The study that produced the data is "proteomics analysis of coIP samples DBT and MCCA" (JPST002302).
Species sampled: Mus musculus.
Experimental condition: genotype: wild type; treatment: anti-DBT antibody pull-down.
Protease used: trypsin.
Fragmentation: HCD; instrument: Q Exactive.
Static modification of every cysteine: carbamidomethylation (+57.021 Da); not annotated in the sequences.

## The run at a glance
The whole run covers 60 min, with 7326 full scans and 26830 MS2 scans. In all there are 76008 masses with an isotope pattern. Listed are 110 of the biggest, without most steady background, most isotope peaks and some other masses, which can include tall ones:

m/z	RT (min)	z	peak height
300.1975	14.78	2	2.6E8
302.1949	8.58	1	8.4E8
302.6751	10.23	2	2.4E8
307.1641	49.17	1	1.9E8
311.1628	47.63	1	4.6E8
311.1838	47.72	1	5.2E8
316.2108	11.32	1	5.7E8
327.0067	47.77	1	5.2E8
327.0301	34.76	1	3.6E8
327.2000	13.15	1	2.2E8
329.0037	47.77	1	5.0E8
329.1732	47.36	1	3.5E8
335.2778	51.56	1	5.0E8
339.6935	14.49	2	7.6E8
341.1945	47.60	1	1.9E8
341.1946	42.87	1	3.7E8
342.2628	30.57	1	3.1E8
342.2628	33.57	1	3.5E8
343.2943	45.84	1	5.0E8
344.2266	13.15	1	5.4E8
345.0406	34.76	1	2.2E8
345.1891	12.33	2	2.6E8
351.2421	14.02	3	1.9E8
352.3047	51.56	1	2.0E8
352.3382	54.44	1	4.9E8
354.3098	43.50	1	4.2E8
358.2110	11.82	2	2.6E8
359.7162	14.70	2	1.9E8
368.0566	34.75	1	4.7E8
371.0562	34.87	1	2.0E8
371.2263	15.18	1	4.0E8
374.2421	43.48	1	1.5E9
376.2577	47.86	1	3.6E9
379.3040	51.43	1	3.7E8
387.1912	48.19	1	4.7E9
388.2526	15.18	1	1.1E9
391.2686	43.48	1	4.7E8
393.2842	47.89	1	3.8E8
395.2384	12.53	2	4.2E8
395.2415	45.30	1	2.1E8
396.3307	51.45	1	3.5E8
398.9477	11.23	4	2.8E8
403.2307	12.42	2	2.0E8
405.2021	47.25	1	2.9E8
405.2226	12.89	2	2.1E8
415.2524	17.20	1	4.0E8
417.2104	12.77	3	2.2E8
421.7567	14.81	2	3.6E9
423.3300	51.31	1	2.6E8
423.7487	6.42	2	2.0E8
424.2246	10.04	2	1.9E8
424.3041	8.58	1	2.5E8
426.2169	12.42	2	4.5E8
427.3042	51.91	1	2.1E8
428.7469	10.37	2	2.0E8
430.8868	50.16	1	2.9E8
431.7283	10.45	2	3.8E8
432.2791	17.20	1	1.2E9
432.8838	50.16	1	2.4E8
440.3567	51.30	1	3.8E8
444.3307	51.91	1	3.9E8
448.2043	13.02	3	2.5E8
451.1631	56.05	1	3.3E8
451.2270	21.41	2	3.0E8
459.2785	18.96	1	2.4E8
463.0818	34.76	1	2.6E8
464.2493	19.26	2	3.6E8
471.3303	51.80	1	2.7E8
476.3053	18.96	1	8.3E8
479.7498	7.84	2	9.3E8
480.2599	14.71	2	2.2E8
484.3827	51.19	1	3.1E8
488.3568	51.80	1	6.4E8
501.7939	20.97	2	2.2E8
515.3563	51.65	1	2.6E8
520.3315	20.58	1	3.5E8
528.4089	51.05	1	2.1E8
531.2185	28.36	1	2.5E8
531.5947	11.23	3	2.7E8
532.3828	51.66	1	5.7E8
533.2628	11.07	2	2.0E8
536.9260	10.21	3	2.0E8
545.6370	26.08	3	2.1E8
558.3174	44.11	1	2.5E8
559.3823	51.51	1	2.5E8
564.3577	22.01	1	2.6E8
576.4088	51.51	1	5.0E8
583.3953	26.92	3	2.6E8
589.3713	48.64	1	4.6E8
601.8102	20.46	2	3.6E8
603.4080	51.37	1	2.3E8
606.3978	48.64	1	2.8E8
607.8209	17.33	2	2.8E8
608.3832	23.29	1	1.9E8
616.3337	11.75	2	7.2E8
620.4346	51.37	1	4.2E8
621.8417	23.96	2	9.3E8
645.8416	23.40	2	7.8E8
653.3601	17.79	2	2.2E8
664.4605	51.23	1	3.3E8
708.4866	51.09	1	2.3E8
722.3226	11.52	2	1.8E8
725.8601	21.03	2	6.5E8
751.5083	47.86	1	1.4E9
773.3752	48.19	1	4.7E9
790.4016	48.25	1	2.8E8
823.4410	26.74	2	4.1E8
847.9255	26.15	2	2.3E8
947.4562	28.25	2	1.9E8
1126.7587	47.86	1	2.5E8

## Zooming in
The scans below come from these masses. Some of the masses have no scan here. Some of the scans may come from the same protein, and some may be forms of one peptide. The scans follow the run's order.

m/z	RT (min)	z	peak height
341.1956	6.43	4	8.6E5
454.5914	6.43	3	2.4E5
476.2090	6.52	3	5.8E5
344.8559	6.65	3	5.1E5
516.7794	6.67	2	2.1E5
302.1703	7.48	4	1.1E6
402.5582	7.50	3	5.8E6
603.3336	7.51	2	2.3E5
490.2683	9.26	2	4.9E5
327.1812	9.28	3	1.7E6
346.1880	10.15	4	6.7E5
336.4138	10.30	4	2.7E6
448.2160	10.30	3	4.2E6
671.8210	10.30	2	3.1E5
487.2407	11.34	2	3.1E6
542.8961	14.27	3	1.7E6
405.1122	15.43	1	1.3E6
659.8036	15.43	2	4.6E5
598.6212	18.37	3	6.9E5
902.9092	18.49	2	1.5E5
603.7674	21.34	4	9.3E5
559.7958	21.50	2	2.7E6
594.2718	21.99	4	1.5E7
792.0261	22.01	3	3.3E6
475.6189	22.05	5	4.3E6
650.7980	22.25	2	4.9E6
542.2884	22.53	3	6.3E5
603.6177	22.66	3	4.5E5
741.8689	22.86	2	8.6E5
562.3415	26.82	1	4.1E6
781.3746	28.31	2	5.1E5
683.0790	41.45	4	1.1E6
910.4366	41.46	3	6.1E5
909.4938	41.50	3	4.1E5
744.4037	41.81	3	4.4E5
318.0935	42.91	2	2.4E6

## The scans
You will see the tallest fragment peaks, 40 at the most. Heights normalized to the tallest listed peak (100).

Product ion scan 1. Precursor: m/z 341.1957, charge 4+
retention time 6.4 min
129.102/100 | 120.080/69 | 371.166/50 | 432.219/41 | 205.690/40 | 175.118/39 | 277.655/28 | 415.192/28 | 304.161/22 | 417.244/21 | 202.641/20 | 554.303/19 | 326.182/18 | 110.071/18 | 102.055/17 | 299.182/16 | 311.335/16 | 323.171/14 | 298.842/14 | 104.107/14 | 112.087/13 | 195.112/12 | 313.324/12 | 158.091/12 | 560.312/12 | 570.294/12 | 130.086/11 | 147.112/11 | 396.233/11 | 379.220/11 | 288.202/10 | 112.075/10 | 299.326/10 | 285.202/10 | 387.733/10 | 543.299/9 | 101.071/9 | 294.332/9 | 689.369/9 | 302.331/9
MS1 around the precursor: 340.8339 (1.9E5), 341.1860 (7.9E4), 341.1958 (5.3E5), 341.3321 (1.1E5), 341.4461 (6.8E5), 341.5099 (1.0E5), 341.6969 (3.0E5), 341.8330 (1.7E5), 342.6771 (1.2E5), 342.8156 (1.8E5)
Fragment annotation: 175.12 (y1 +R); 304.16 (y2 +E); 432.22 (y3 +Q); 560.31 (y4 +K); 285.20 (b2 +RK); 689.37 (b5 +FEQ); 158.09 (y1-NH3); 415.19 (y3-NH3); 543.30 (b4-H2O); 101.07 (immonium Q); 102.06 (immonium E); 112.09 (immonium R-NH3); 120.08 (immonium F)
Putative peptide: RKFEQLKQER
Probability correct: 0.98
Source protein: Polyadenylate-binding protein (Pabpc4, Q6PHQ9)

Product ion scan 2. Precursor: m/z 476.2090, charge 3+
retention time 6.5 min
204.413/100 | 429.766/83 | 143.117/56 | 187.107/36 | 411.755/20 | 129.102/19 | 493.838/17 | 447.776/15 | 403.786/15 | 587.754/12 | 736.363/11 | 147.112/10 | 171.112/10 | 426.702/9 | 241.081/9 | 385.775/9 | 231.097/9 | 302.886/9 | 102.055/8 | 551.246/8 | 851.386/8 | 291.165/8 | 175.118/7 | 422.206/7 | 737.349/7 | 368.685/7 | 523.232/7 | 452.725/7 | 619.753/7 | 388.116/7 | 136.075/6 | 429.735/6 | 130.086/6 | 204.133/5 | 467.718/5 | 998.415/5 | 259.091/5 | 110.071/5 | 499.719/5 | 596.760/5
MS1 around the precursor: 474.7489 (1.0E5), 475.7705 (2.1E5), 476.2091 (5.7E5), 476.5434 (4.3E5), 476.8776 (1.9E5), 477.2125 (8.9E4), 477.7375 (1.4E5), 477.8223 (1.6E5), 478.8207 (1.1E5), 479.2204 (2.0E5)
Fragment annotation: 147.11 (y1 +K); 204.13 (y2 +G); 291.17 (y3 +S); 422.21 (y4 +M); 551.25 (y5 +E); 736.36 (y7 +GK); 368.69 (y7 2+); 851.39 (y8 +N[Deamidated]); 998.42 (y9 +M[Oxidation]); 499.72 (y9 2+); 171.11 (b2 +AV); 129.10 (y1-H2O); 130.09 (y1-NH3); 187.11 (y2-NH3); 467.72 (y9-CH4SO 2+); 619.75 (y11-H2O 2+); 143.12 (a2); 102.06 (immonium E)
Putative peptide: AVEEM[Oxidation]N[Deamidated]GKEMSGK
Probability correct: 0.99
Source protein: Polyadenylate-binding protein (Pabpc4, Q6PHQ9)

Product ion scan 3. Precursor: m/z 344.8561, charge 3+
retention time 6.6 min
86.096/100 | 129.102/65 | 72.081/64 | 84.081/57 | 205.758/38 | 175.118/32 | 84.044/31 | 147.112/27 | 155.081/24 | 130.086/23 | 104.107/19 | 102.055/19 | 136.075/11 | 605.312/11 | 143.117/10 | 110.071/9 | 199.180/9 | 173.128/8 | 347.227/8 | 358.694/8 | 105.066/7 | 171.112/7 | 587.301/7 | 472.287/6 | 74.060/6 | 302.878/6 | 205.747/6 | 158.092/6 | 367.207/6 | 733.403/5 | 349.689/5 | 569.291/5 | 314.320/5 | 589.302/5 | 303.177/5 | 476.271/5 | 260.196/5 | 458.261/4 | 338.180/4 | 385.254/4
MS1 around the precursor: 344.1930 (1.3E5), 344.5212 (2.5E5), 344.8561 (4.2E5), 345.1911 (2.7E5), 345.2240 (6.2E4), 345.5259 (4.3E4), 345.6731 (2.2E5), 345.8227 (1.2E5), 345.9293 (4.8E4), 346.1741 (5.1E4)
Fragment annotation: 147.11 (y1 +K); 74.06 (y1 2+); 260.20 (y2 +I); 347.23 (y3 +S); 476.27 (y4 +E); 605.31 (y5 +E); 733.40 (y6 +K); 367.21 (y6 2+); 129.10 (y1-H2O); 130.09 (y1-NH3); 458.26 (y4-H2O); 587.30 (y5-H2O); 358.69 (y6-NH3 2+); 102.06 (a1); 143.12 (internal AV-CO); 171.11 (internal AV); 72.08 (immonium V); 84.04 (immonium E-H2O); 84.08 (immonium K-NH3); 86.10 (immonium L/I)
Putative peptide: EAVKEESIK
Probability correct: 0.99
Source protein: Dynamin-like GTPase OPA1, mitochondrial (Opa1, P58281)

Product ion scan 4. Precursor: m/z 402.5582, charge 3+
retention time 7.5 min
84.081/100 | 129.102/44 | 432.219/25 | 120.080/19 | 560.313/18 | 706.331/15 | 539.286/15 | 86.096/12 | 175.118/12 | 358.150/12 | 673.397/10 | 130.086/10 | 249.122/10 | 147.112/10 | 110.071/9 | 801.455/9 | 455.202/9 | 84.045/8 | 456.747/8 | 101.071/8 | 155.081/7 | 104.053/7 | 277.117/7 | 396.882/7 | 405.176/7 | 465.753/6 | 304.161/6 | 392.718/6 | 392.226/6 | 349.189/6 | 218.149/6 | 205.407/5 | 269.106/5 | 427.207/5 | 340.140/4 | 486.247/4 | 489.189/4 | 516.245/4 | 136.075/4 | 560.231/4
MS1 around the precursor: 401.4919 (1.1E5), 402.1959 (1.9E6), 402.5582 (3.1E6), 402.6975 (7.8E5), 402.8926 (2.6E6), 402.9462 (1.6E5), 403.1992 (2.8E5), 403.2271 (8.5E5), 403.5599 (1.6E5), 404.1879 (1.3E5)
Compared with scan 1, this peptide measures about 156.10 Da lighter. Recurring here: that scan's y1, y2, y3 and y4.
Fragment annotation: 175.12 (y1 +R); 304.16 (y2 +E); 432.22 (y3 +Q); 560.31 (y4 +K); 673.40 (y5 +L); 801.46 (y6 +Q); 465.75 (y7 2+ +E); 539.29 (y8 2+ +F); 392.23 (y6-H2O 2+); 392.72 (y6-NH3 2+); 456.75 (y7-H2O 2+); 516.25 (b4-NH3); 396.88 (p-NH3 3+); 405.18 (internal FEQ); 84.05 (immonium E-H2O); 84.08 (immonium K-NH3); 86.10 (immonium L/I); 101.07 (immonium Q); 120.08 (immonium F)
Putative peptide: KFEQLKQER
Probability correct: 0.99
Source protein: Polyadenylate-binding protein (Pabpc4, Q6PHQ9)

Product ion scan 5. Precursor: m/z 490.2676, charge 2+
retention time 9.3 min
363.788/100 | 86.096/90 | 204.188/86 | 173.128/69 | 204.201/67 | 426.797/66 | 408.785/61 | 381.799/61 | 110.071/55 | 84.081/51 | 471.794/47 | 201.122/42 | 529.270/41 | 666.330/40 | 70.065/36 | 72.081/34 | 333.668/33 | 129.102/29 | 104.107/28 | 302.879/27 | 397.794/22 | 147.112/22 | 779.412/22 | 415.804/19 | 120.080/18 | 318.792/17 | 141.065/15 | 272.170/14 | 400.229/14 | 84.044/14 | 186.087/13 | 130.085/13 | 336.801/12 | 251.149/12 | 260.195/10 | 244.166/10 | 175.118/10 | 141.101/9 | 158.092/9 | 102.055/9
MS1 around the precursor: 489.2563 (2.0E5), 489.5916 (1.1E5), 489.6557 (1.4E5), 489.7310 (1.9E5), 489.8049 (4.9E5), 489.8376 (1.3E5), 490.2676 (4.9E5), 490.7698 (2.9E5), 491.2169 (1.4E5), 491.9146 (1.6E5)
Fragment annotation: 175.12 (y1 +R); 272.17 (y2 +P); 400.23 (y3 +Q); 529.27 (y4 +E); 666.33 (y5 +H); 333.67 (y5 2+); 779.41 (y6 +L); 201.12 (b2 +SL); 158.09 (y1-NH3); 173.13 (a2); 70.07 (immonium P); 84.04 (immonium E-H2O); 86.10 (immonium L/I); 102.06 (immonium E); 110.07 (immonium H)
Putative peptide: SLLHEQPR
Probability correct: 0.99
Source protein: Kelch-like protein 22 (Klhl22, Q99JN2)

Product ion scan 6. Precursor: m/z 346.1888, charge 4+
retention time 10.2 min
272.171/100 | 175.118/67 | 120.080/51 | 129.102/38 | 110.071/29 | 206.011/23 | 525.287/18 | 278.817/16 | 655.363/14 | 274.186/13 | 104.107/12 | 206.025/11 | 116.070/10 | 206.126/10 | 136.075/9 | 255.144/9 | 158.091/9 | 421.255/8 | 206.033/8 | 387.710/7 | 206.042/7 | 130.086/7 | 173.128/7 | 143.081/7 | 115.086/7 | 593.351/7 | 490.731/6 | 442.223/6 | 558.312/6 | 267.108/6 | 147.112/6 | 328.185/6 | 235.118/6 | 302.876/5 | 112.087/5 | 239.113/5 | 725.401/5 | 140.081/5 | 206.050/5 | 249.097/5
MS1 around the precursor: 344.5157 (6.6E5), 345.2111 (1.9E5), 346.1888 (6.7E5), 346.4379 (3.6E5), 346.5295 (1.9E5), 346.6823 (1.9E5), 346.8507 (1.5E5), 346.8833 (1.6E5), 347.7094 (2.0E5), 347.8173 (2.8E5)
Fragment annotation: 175.12 (y1 +R); 272.17 (y2 +P); 442.22 (b7 2+); 158.09 (y1-NH3); 255.14 (y2-NH3); 490.73 (b8-NH3 2+); 239.11 (internal EH-CO); 249.10 (internal EH-H2O); 267.11 (internal EH); 110.07 (immonium H); 112.09 (immonium R-NH3); 120.08 (immonium F)
Putative peptide: FKEHVQNNLPR
Probability correct: 0.90
Source protein: Pre-mRNA-processing factor 39 (Prpf39, Q8K2Z2)

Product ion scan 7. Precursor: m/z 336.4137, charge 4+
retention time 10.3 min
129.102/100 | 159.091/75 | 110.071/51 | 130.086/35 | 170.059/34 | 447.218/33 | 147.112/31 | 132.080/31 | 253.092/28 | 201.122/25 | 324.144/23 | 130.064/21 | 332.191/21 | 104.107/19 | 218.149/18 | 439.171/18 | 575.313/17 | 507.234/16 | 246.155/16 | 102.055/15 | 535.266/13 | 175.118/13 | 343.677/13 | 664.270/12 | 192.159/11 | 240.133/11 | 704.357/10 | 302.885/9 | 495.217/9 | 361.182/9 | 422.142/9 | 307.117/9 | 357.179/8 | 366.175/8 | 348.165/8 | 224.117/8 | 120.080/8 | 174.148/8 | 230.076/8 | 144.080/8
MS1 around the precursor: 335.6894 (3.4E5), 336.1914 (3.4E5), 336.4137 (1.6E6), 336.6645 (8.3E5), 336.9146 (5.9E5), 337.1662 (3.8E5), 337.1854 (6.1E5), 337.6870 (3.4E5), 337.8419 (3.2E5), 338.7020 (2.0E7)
Fragment annotation: 147.11 (y1 +K); 218.15 (y2 +A); 332.19 (y3 +N); 447.22 (y4 +D); 575.31 (y5 +K); 704.36 (y6 +E); 535.27 (y9 2+ +HDI); 357.18 (y9 3+); 129.10 (y1-H2O); 130.09 (y1-NH3); 201.12 (y2-NH3); 343.68 (y6-H2O 2+); 230.08 (internal DN); 253.09 (internal HD); 324.14 (internal WH); 366.18 (internal HDI); 439.17 (internal WHD); 495.22 (internal HDIE); 102.06 (immonium E); 110.07 (immonium H); 159.09 (immonium W)
Putative peptide: SWHDIEKDNAK
Probability correct: 0.99
Source protein: Protein transport protein Sec23A (Sec23a, Q01405)

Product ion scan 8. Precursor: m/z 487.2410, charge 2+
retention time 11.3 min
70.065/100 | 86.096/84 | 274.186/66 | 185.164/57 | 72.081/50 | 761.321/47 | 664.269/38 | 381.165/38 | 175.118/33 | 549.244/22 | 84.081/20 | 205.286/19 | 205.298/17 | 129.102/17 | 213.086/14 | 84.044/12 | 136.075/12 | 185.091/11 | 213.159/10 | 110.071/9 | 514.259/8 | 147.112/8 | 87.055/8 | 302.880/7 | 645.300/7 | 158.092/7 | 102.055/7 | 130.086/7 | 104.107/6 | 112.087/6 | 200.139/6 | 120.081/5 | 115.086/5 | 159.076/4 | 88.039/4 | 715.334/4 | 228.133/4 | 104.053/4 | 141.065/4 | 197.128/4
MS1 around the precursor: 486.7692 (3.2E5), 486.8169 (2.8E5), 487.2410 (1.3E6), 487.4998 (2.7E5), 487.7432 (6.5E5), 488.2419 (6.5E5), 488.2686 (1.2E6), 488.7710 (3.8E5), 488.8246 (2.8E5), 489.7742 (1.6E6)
Fragment annotation: 175.12 (y1 +R); 274.19 (y2 +V); 549.24 (y4 +CD); 664.27 (y5 +D); 761.32 (y6 +P); 381.17 (y6 2+); 213.16 (b2 +LV); 158.09 (y1-NH3); 185.16 (a2); 185.09 (internal PD-CO); 197.13 (internal VP); 213.09 (internal PD); 70.07 (immonium P); 72.08 (immonium V); 86.10 (immonium L/I); 88.04 (immonium D); 112.09 (immonium R-NH3)
Putative peptide: LVPDCDVR
Probability correct: 0.99
Source protein: Hexokinase-2 (Hk2, O08528)

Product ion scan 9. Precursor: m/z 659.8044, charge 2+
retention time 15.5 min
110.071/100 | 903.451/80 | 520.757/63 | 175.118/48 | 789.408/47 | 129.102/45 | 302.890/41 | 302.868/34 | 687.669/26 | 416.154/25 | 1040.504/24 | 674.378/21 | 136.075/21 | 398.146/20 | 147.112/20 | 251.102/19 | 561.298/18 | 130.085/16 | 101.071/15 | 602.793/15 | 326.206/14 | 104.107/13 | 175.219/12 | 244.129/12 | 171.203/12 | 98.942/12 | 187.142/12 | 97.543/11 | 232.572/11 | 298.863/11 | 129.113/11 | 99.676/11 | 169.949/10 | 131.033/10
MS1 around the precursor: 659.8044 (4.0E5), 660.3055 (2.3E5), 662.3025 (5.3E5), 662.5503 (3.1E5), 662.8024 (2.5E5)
Fragment annotation: 175.12 (y1 +R); 561.30 (y5); 674.38 (y6 +L); 789.41 (y7 +D); 903.45 (y8 +N); 1040.50 (y9 +H); 520.76 (y9 2+); 416.15 (b3 +DYH); 398.15 (b3-H2O); 251.10 (a2); 110.07 (immonium H); 129.11 (immonium R); 136.08 (immonium Y)
Putative peptide: DYHNDLSAVER
Probability correct: 0.99
Source protein: Kelch-like protein 22 (Klhl22, Q99JN2)

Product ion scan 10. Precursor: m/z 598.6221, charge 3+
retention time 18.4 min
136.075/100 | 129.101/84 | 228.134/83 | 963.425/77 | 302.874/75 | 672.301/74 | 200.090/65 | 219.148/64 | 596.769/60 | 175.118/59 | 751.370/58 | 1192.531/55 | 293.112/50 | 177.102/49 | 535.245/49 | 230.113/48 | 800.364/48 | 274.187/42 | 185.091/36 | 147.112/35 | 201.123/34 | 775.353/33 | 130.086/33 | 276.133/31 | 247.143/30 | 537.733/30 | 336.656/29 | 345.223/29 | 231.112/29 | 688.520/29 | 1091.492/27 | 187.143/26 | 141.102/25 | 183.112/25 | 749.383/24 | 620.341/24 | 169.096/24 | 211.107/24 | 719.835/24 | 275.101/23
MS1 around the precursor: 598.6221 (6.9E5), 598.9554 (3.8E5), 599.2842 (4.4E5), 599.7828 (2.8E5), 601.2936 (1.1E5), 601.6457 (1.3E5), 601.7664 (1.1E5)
Fragment annotation: 175.12 (y1 +R); 535.25 (y5); 672.30 (y6 +H); 336.66 (y6 2+); 800.36 (y7 +Q); 963.43 (y8 +Y); 1091.49 (y9 +Q); 1192.53 (y10 +T); 596.77 (y10 2+); 719.84 (y12 2+ +FV); 228.13 (b3 +GAV); 537.73 (y9-NH3 2+); 775.35 (y13-NH3 2+); 183.11 (internal VT-H2O); 201.12 (internal VT); 219.15 (internal FV-CO); 230.11 (internal TQ); 247.14 (internal FV); 276.13 (internal QF); 136.08 (immonium Y)
Putative peptide: GAVQFVTQYQHSSGQ[Deamidated]R
Probability correct: 0.95
Source protein: Protein transport protein Sec23A (Sec23a, Q01405)

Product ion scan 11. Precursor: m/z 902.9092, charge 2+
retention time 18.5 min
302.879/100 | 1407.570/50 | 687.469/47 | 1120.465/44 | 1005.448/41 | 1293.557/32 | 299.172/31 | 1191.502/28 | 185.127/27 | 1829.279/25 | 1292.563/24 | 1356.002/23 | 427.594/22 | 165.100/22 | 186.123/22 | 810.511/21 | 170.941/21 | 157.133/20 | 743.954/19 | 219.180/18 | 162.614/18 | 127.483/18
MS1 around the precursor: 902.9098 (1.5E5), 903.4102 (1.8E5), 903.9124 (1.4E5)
Fragment annotation: 1005.45 (y8); 1120.47 (y9 +D); 1191.50 (y10 +A); 1292.56 (y11 +T); 1407.57 (y12 +D); 185.13 (b2 +IA); 299.17 (b3 +N); 157.13 (a2); 1293.56 (y11 M+1)
Putative peptide: IANVDTADTATYYCAR
Probability correct: 0.90
Source protein: Immunoglobulin heavy variable 8-8 (Ighv8-8, A0A0A6YXQ0)

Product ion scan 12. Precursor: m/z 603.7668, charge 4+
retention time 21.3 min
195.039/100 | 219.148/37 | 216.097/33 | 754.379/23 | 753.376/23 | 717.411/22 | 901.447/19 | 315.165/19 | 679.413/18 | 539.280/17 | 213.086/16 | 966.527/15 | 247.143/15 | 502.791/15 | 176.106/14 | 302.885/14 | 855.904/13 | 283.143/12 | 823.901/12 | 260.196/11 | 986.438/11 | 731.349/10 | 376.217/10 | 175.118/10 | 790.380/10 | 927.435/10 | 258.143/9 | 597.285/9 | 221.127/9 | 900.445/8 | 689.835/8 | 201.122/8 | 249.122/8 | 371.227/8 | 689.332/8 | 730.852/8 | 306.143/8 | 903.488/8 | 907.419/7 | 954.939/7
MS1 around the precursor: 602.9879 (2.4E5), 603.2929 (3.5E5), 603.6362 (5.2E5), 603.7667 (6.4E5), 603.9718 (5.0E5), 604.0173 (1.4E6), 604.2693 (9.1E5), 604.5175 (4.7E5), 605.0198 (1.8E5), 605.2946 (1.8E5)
Fragment annotation: 376.22 (y3 +TQK); 539.28 (y4 +Y); 790.38 (y6 +NH); 927.44 (y7 +H); 689.33 (y11 2+); 855.90 (y14 2+ +SVM[Oxidation]); 986.44 (y16 2+ +TC); 195.04 (b2 +GD[Cation:Na]); 258.14 (y2-NH3); 823.90 (y14-CH4SO 2+); 689.84 (y11 2+ M+1)
Putative peptide: GDVFTCSVM[Oxidation]HEALHNHYTQK + a sodium ion in place of a proton (+21.982 Da) (site open)
Probability correct: 0.40

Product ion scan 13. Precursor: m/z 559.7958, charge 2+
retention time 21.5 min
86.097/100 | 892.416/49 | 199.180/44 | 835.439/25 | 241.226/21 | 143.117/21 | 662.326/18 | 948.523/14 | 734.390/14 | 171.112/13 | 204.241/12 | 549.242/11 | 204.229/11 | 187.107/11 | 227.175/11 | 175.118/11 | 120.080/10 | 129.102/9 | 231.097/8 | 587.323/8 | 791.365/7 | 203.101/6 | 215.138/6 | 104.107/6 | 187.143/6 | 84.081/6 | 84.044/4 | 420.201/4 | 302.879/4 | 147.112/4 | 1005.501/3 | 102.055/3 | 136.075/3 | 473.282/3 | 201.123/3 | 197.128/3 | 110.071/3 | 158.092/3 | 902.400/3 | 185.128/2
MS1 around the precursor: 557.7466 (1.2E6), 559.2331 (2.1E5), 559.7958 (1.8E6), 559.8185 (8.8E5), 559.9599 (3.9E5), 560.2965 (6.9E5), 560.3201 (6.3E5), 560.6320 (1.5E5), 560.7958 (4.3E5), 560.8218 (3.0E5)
Fragment annotation: 175.12 (y1 +R); 420.20 (y3 +NM); 549.24 (y4 +E); 662.33 (y5 +I); 791.37 (y6 +E); 892.42 (y7 +T); 1005.50 (y8 +I); 227.18 (b2 +LI); 158.09 (y1-NH3); 199.18 (a2); 187.14 (internal IT-CO); 197.13 (internal IT-H2O); 203.10 (internal TE-CO); 215.14 (internal IT); 231.10 (internal TE); 84.04 (immonium E-H2O); 86.10 (immonium L/I); 102.06 (immonium E)
Putative peptide: LITEIENMR
Probability correct: 0.99
Source protein: Pre-mRNA-processing factor 39 (Prpf39, Q8K2Z2)
Likely interfering peptide: AVITFNQGLR, charge 2, m/z 559.82; its peaks: 171.11 (b2); 473.28 (y4); 587.32 (y5); 734.39 (y6); 835.44 (y7); 948.52 (y8)

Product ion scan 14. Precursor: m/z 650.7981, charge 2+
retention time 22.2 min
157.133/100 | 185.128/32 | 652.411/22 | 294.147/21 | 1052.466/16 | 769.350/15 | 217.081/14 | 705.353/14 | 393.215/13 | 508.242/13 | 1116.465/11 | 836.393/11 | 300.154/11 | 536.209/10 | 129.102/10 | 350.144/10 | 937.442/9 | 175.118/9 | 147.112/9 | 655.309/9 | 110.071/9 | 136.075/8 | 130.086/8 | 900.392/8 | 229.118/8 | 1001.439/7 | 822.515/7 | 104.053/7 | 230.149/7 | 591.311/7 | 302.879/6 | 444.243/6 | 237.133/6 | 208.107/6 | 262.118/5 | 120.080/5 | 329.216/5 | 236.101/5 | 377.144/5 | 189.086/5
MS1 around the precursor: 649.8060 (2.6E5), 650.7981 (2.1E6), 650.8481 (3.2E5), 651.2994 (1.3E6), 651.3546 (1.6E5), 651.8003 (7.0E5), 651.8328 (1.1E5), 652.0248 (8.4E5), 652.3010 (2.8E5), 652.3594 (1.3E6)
Fragment annotation: 147.11 (y1 +K); 294.15 (y2 +M[Oxidation]); 393.22 (y3 +V); 508.24 (y4 +D); 655.31 (y5 +F); 769.35 (y6 +N); 900.39 (y7 +M); 1001.44 (y8 +T); 1116.47 (y9 +D); 185.13 (b2 +AL); 300.15 (b3 +D); 129.10 (y1-H2O); 130.09 (y1-NH3); 230.15 (y2-CH4SO); 329.22 (y3-CH4SO); 444.24 (y4-CH4SO); 591.31 (y5-CH4SO); 705.35 (y6-CH4SO); 836.39 (y7-CH4SO); 937.44 (y8-CH4SO); 1052.47 (y9-CH4SO); 157.13 (a2); 189.09 (internal DT-CO); 217.08 (internal DT); 229.12 (internal LD); 262.12 (internal NF); 377.14 (internal NFD); 104.05 (immonium M); 120.08 (immonium F)
Putative peptide: ALDTMNFDVM[Oxidation]K
Probability correct: 0.99
Source protein: Polyadenylate-binding protein (Pabpc4, Q6PHQ9)

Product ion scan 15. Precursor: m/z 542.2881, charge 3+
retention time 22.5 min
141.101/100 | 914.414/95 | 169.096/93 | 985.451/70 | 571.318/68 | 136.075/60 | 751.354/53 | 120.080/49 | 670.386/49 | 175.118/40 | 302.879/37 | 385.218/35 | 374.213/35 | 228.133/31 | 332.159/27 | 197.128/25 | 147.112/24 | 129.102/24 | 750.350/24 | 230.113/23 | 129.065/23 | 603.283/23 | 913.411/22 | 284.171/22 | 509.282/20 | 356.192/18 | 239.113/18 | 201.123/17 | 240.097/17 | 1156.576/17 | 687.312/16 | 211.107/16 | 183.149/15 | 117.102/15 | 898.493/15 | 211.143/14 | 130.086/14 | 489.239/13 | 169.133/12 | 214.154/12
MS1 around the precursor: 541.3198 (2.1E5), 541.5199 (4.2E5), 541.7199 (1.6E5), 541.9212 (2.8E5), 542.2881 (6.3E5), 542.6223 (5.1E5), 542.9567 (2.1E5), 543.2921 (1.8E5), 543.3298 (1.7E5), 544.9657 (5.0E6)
Fragment annotation: 147.11 (y1 +K); 284.17 (y2 +H); 385.22 (y3 +T); 571.32 (y5 +SV); 670.39 (y6 +V); 898.49 (y8 +DI); 1156.58 (y10 +EE); 228.13 (b2 +VQ); 356.19 (b3 +Q); 129.10 (y1-H2O); 130.09 (y1-NH3); 211.11 (b2-NH3)
Putative peptide: VQQLEEDIVSVTHK
Probability correct: 0.99
Source protein: Tax1-binding protein 1 homolog (Tax1bp1, Q3UKC1)

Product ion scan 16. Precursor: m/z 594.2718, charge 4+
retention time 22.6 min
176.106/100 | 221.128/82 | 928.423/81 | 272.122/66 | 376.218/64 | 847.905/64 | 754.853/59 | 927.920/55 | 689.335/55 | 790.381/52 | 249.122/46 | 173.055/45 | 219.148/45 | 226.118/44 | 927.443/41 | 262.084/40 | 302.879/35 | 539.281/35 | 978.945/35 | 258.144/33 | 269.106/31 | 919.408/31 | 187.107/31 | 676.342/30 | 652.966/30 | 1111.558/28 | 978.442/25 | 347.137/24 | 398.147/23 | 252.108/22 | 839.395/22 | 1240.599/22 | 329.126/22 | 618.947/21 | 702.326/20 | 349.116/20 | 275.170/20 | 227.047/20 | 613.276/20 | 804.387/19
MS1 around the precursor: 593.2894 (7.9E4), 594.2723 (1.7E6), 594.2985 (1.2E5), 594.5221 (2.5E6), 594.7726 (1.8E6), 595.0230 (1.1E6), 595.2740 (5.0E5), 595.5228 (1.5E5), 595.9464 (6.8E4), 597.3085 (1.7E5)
Fragment annotation: 275.17 (y2 +QK); 376.22 (y3 +T); 539.28 (y4 +Y); 676.34 (y5 +H); 226.12 (y5 3+); 790.38 (y6 +N); 927.44 (y7 +H); 1111.56 (y9 +AL); 1240.60 (y10 +E); 689.34 (y11 2+ +H); 754.85 (y12 2+ +M); 804.39 (y13 2+ +V); 847.91 (y14 2+ +S); 927.92 (y15 2+ +C); 618.95 (y15 3+); 978.44 (y16 2+ +T); 173.06 (b2 +GD); 272.12 (b3 +V); 258.14 (y2-NH3); 839.40 (y14-NH3 2+); 919.41 (y15-NH3 2+); 187.11 (internal SV); 221.13 (internal FT-CO); 249.12 (internal FT); 252.11 (internal HN); 262.08 (internal TC); 269.11 (internal MH); 329.13 (internal CSV-H2O); 347.14 (internal CSV); 349.12 (internal TCS); 398.15 (internal MHE); 928.42 (y15 2+ M+1); 978.95 (y16 2+ M+1)
Putative peptide: GDVFTCSVMHEALHNHYTQK
Probability correct: 0.99

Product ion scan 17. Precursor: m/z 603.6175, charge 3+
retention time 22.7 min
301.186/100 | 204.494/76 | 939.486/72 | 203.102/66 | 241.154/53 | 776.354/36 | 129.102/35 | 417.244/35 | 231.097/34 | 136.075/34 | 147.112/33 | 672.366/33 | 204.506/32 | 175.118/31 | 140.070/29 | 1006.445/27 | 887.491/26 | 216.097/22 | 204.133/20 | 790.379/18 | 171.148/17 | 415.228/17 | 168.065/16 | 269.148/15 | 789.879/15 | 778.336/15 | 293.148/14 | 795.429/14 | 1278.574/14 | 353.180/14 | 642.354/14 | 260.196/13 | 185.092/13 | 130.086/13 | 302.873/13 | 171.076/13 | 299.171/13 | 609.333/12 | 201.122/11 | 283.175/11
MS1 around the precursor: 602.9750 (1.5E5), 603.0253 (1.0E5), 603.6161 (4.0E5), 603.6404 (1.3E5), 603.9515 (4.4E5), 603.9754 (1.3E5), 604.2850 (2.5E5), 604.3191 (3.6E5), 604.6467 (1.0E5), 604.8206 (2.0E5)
Fragment annotation: 147.11 (y1 +K); 204.13 (y2 +G); 301.19 (y3 +P); 415.23 (y4 +N); 672.37 (y7 +GSL); 789.88 (y14 2+); 231.10 (b2 +TE); 778.34 (b6); 1006.45 (b8 +ID); 129.10 (y1-H2O); 130.09 (y1-NH3); 283.18 (y3-H2O); 299.17 (y6-H2O 2+); 203.10 (a2); 790.38 (y14 2+ M+1)
Putative peptide: TEFDREIDMGSLNPGK
Probability correct: 0.99
Source protein: Hexokinase-2 (Hk2, O08528)

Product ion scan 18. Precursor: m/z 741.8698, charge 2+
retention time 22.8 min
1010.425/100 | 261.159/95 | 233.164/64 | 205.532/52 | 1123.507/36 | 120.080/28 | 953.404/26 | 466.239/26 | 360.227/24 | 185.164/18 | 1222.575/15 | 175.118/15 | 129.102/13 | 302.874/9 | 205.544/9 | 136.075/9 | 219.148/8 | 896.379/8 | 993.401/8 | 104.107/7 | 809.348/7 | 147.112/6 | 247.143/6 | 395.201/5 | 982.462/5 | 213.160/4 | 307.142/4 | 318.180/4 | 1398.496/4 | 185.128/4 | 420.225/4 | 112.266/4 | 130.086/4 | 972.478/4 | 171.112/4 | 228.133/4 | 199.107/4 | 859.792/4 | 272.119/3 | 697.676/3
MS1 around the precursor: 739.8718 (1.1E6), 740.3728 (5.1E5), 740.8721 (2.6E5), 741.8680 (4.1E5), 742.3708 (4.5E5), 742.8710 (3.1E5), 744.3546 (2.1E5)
Fragment annotation: 175.12 (y1 +R); 395.20 (y3 +GY); 466.24 (y4 +A); 809.35 (y7 +NND); 896.38 (y8 +S); 953.40 (y9 +G); 1010.43 (y10 +G); 1123.51 (y11 +I); 1222.58 (y12 +V); 261.16 (b2 +LF); 360.23 (b3 +V); 993.40 (y10-NH3); 233.16 (a2); 171.11 (internal IG); 185.16 (internal VI-CO); 213.16 (internal VI); 219.15 (internal FV-CO); 228.13 (internal IGG); 247.14 (internal FV); 120.08 (immonium F); 136.08 (immonium Y)
Putative peptide: LFVIGGSNNDAGYR
Probability correct: 0.99
Source protein: Kelch-like protein 22 (Klhl22, Q99JN2)

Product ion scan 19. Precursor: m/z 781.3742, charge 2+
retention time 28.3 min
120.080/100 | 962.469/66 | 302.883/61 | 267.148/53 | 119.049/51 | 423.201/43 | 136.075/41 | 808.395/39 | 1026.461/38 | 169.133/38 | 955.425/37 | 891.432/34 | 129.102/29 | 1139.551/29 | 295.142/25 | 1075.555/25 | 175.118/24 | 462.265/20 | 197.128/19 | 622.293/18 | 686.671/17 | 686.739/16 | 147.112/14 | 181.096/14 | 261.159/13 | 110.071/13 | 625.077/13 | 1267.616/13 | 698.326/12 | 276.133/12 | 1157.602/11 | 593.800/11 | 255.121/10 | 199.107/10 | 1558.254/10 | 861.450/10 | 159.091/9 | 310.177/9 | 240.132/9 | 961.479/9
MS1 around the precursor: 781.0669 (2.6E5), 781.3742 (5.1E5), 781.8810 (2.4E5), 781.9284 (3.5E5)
Fragment annotation: 175.12 (y1 +R); 462.27 (y4 +SSL); 622.29 (y5 +C); 808.40 (y7 +SV); 955.43 (y8 +M[Oxidation]); 1026.46 (y9 +A); 1139.55 (y10 +L); 1267.62 (y11 +Q); 295.14 (b2 +FF); 423.20 (b3 +Q); 891.43 (y8-CH4SO); 962.47 (y9-CH4SO); 1075.56 (y10-CH4SO); 267.15 (a2); 276.13 (internal FQ); 120.08 (immonium F)
Putative peptide: FFQLAM[Oxidation]SVCSSLR
Probability correct: 0.99
Source protein: Small ribosomal subunit protein mS39 (Ptcd3, Q14C51)

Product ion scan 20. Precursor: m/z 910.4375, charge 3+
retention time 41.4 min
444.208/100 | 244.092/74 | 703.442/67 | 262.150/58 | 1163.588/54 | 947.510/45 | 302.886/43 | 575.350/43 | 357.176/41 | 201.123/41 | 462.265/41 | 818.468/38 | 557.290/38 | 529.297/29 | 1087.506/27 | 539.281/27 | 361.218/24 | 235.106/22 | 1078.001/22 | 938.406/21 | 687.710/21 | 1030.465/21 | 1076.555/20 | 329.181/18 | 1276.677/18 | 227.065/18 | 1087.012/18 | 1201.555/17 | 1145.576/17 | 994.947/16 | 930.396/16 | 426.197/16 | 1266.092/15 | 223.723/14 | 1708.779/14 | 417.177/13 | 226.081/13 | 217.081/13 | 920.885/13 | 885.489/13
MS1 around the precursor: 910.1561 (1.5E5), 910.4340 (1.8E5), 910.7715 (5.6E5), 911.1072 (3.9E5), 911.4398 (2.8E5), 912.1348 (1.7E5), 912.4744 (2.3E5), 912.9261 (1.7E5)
Fragment annotation: 262.15 (y2 +SR); 361.22 (y3 +V); 462.27 (y4 +T); 575.35 (y5 +L); 703.44 (y6 +K); 818.47 (y7 +D); 947.51 (y8 +E); 1076.56 (y9 +E); 1163.59 (y10 +S); 1276.68 (y11 +L); 938.41 (y16 2+); 994.95 (y17 2+ +I); 1030.47 (y18 2+ +A); 1087.01 (y19 2+ +I); 201.12 (b2 +SL); 329.18 (b3 +Q); 444.21 (b4 +D); 557.29 (b5 +I); 1078.00 (b19 2+); 1145.58 (y10-H2O); 426.20 (b4-H2O); 539.28 (b5-H2O); 529.30 (a5); 217.08 (internal SE); 244.09 (internal QD); 357.18 (internal LQD); 1087.51 (y19 2+ M+1)
Putative peptide: SLQDIIAILGM[Oxidation]DELSEEDKLTVSR, carrying a calcium ion in place of two protons (+37.947 Da) at an undetermined site
Probability correct: 0.90
Source protein: ATP synthase F(1) complex catalytic subunit beta, mitochondrial (Atp5f1b, P56480)

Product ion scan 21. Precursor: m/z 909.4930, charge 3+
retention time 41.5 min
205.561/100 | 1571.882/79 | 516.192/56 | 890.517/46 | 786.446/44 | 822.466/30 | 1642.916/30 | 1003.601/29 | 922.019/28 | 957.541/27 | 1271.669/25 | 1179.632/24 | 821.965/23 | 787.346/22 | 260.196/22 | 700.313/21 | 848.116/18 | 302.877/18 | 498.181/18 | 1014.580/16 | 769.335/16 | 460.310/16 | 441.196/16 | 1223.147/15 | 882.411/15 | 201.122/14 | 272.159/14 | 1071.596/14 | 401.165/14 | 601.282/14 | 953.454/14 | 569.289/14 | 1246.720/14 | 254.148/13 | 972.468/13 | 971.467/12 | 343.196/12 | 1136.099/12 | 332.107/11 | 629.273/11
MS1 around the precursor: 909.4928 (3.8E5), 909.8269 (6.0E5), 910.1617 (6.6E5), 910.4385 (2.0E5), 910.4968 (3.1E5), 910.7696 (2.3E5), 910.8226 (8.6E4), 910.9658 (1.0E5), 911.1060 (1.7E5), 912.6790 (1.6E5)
Fragment annotation: 260.20 (y2 +LK); 460.31 (y4 +SL); 890.52 (y8); 1003.60 (y9 +I); 1246.72 (y11 +DK); 1571.88 (y14 +PDL); 786.45 (y14 2+); 1642.92 (y15 +A); 821.97 (y15 2+); 922.02 (y17 2+ +SL); 957.54 (y18 2+ +A); 1071.60 (y20 2+ +DL); 1179.63 (y22 2+ +SE); 1223.15 (y23 2+ +S); 1271.67 (y24 2+ +P); 848.12 (y24 3+); 700.31 (b7); 971.47 (b10 +LAS); 953.45 (b10-H2O); 201.12 (internal SL); 254.15 (internal LAS-H2O); 272.16 (internal LAS); 332.11 (internal SED); 343.20 (internal ASLA); 401.17 (internal PSSE); 441.20 (internal PDLD); 516.19 (internal PSSED); 569.29 (internal PDLDK); 629.27 (internal PSSEDL); 822.47 (y15 2+ M+1); 972.47 (b10 M+1)
Putative peptide: ALPSSEDLASLAPDLDKITESLSLLK
Probability correct: 0.99
Source protein: Dynamin-like GTPase OPA1, mitochondrial (Opa1, P58281)

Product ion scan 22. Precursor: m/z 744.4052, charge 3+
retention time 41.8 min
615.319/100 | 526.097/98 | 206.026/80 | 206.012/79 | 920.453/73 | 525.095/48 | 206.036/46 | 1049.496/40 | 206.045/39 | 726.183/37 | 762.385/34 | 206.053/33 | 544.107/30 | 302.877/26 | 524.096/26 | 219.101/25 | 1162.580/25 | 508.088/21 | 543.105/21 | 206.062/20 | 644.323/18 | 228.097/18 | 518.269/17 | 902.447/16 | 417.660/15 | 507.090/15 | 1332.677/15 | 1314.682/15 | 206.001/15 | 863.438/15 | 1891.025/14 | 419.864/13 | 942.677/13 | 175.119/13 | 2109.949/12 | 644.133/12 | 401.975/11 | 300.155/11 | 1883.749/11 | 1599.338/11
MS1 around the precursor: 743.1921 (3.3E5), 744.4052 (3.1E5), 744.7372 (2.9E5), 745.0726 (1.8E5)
Fragment annotation: 175.12 (y1 +R); 518.27 (y5); 615.32 (y6 +P); 762.39 (y7 +F); 863.44 (y8 +T); 920.45 (y9 +G); 1049.50 (y10 +E); 1162.58 (y11 +L); 1332.68 (y13 +GL); 902.45 (y9-H2O); 1314.68 (y13-H2O); 228.10 (b3-H2O); 300.16 (internal LEG)
Putative peptide: STGVALSIAVGLLEGTFPNTGAR
Probability correct: 0.90
Source protein: Protein transport protein Sec23B (Sec23b, Q9D662)

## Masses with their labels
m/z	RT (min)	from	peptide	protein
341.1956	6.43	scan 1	RKFEQLKQER	Pabpc4
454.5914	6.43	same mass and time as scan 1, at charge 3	RKFEQLKQER	Pabpc4
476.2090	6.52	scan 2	AVEEM[Oxidation]N[Deamidated]GKEMSGK	Pabpc4
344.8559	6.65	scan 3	EAVKEESIK	Opa1
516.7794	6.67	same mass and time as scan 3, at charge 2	EAVKEESIK	Opa1
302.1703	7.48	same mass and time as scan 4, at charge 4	KFEQLKQER	Pabpc4
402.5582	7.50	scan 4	KFEQLKQER	Pabpc4
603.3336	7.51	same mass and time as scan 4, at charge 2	KFEQLKQER	Pabpc4
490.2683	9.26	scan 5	SLLHEQPR	Klhl22
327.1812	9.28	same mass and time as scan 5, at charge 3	SLLHEQPR	Klhl22
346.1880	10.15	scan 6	FKEHVQNNLPR	Prpf39
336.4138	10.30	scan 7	SWHDIEKDNAK	Sec23a
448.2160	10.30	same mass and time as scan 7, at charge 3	SWHDIEKDNAK	Sec23a
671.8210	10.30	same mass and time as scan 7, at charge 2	SWHDIEKDNAK	Sec23a
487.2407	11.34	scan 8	LVPDCDVR	Hk2
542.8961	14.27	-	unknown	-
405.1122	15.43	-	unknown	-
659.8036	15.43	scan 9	DYHNDLSAVER	Klhl22
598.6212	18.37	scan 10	GAVQFVTQYQHSSGQ[Deamidated]R	Sec23a
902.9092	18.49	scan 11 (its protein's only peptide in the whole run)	IANVDTADTATYYCAR	Ighv8-8 (rests on one peptide)
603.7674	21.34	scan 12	GDVFTCSVM[Oxidation]HEALHNHYTQK, carrying a sodium ion in place of a proton (+21.982 Da) at an undetermined site (only a guess)	-
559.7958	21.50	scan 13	LITEIENMR	Prpf39
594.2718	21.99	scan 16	GDVFTCSVMHEALHNHYTQK	-
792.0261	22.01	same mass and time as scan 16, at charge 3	GDVFTCSVMHEALHNHYTQK	-
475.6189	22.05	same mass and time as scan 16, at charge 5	GDVFTCSVMHEALHNHYTQK	-
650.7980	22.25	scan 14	ALDTMNFDVM[Oxidation]K	Pabpc4
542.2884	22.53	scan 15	VQQLEEDIVSVTHK	Tax1bp1
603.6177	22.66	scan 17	TEFDREIDMGSLNPGK	Hk2
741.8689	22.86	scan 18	LFVIGGSNNDAGYR	Klhl22
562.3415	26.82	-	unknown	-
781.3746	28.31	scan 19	FFQLAM[Oxidation]SVCSSLR	Ptcd3
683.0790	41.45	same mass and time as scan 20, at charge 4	SLQDIIAILGM[Oxidation]DELSEEDKLTVSR and a calcium ion in place of two protons (+37.947 Da), position not fixed by the fragments	Atp5f1b
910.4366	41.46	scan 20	SLQDIIAILGM[Oxidation]DELSEEDKLTVSR and a calcium ion in place of two protons (+37.947 Da), position not fixed by the fragments	Atp5f1b
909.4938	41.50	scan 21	ALPSSEDLASLAPDLDKITESLSLLK	Opa1
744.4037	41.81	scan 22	STGVALSIAVGLLEGTFPNTGAR	Sec23b
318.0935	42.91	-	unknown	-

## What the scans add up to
- Scans 1, 2, 4 and 14: 4 peptides of Polyadenylate-binding protein (Pabpc4, Q6PHQ9). These scans cover residues 68-78, 247-259 and 278-287 of its 660 residues.
- Scans 3 and 21: 2 peptides of Dynamin-like GTPase OPA1, mitochondrial (Opa1, P58281). These scans cover residues 155-180 and 702-710 of its 960 residues.
- Scans 5, 9 and 18: 3 peptides of Kelch-like protein 22 (Klhl22, Q99JN2). These scans cover residues 408-418, 495-508 and 596-603 of its 634 residues.
- Scans 6 and 13: 2 peptides of Pre-mRNA-processing factor 39 (Prpf39, Q8K2Z2). These scans cover residues 245-255 and 299-307 of its 665 residues.
- Scans 7 and 10: 2 peptides of Protein transport protein Sec23A (Sec23a, Q01405). These scans cover residues 312-322 and 477-492 of its 765 residues.
- Scans 8 and 17: 2 peptides of Hexokinase-2 (Hk2, O08528). These scans cover residues 275-290 and 434-441 of its 917 residues.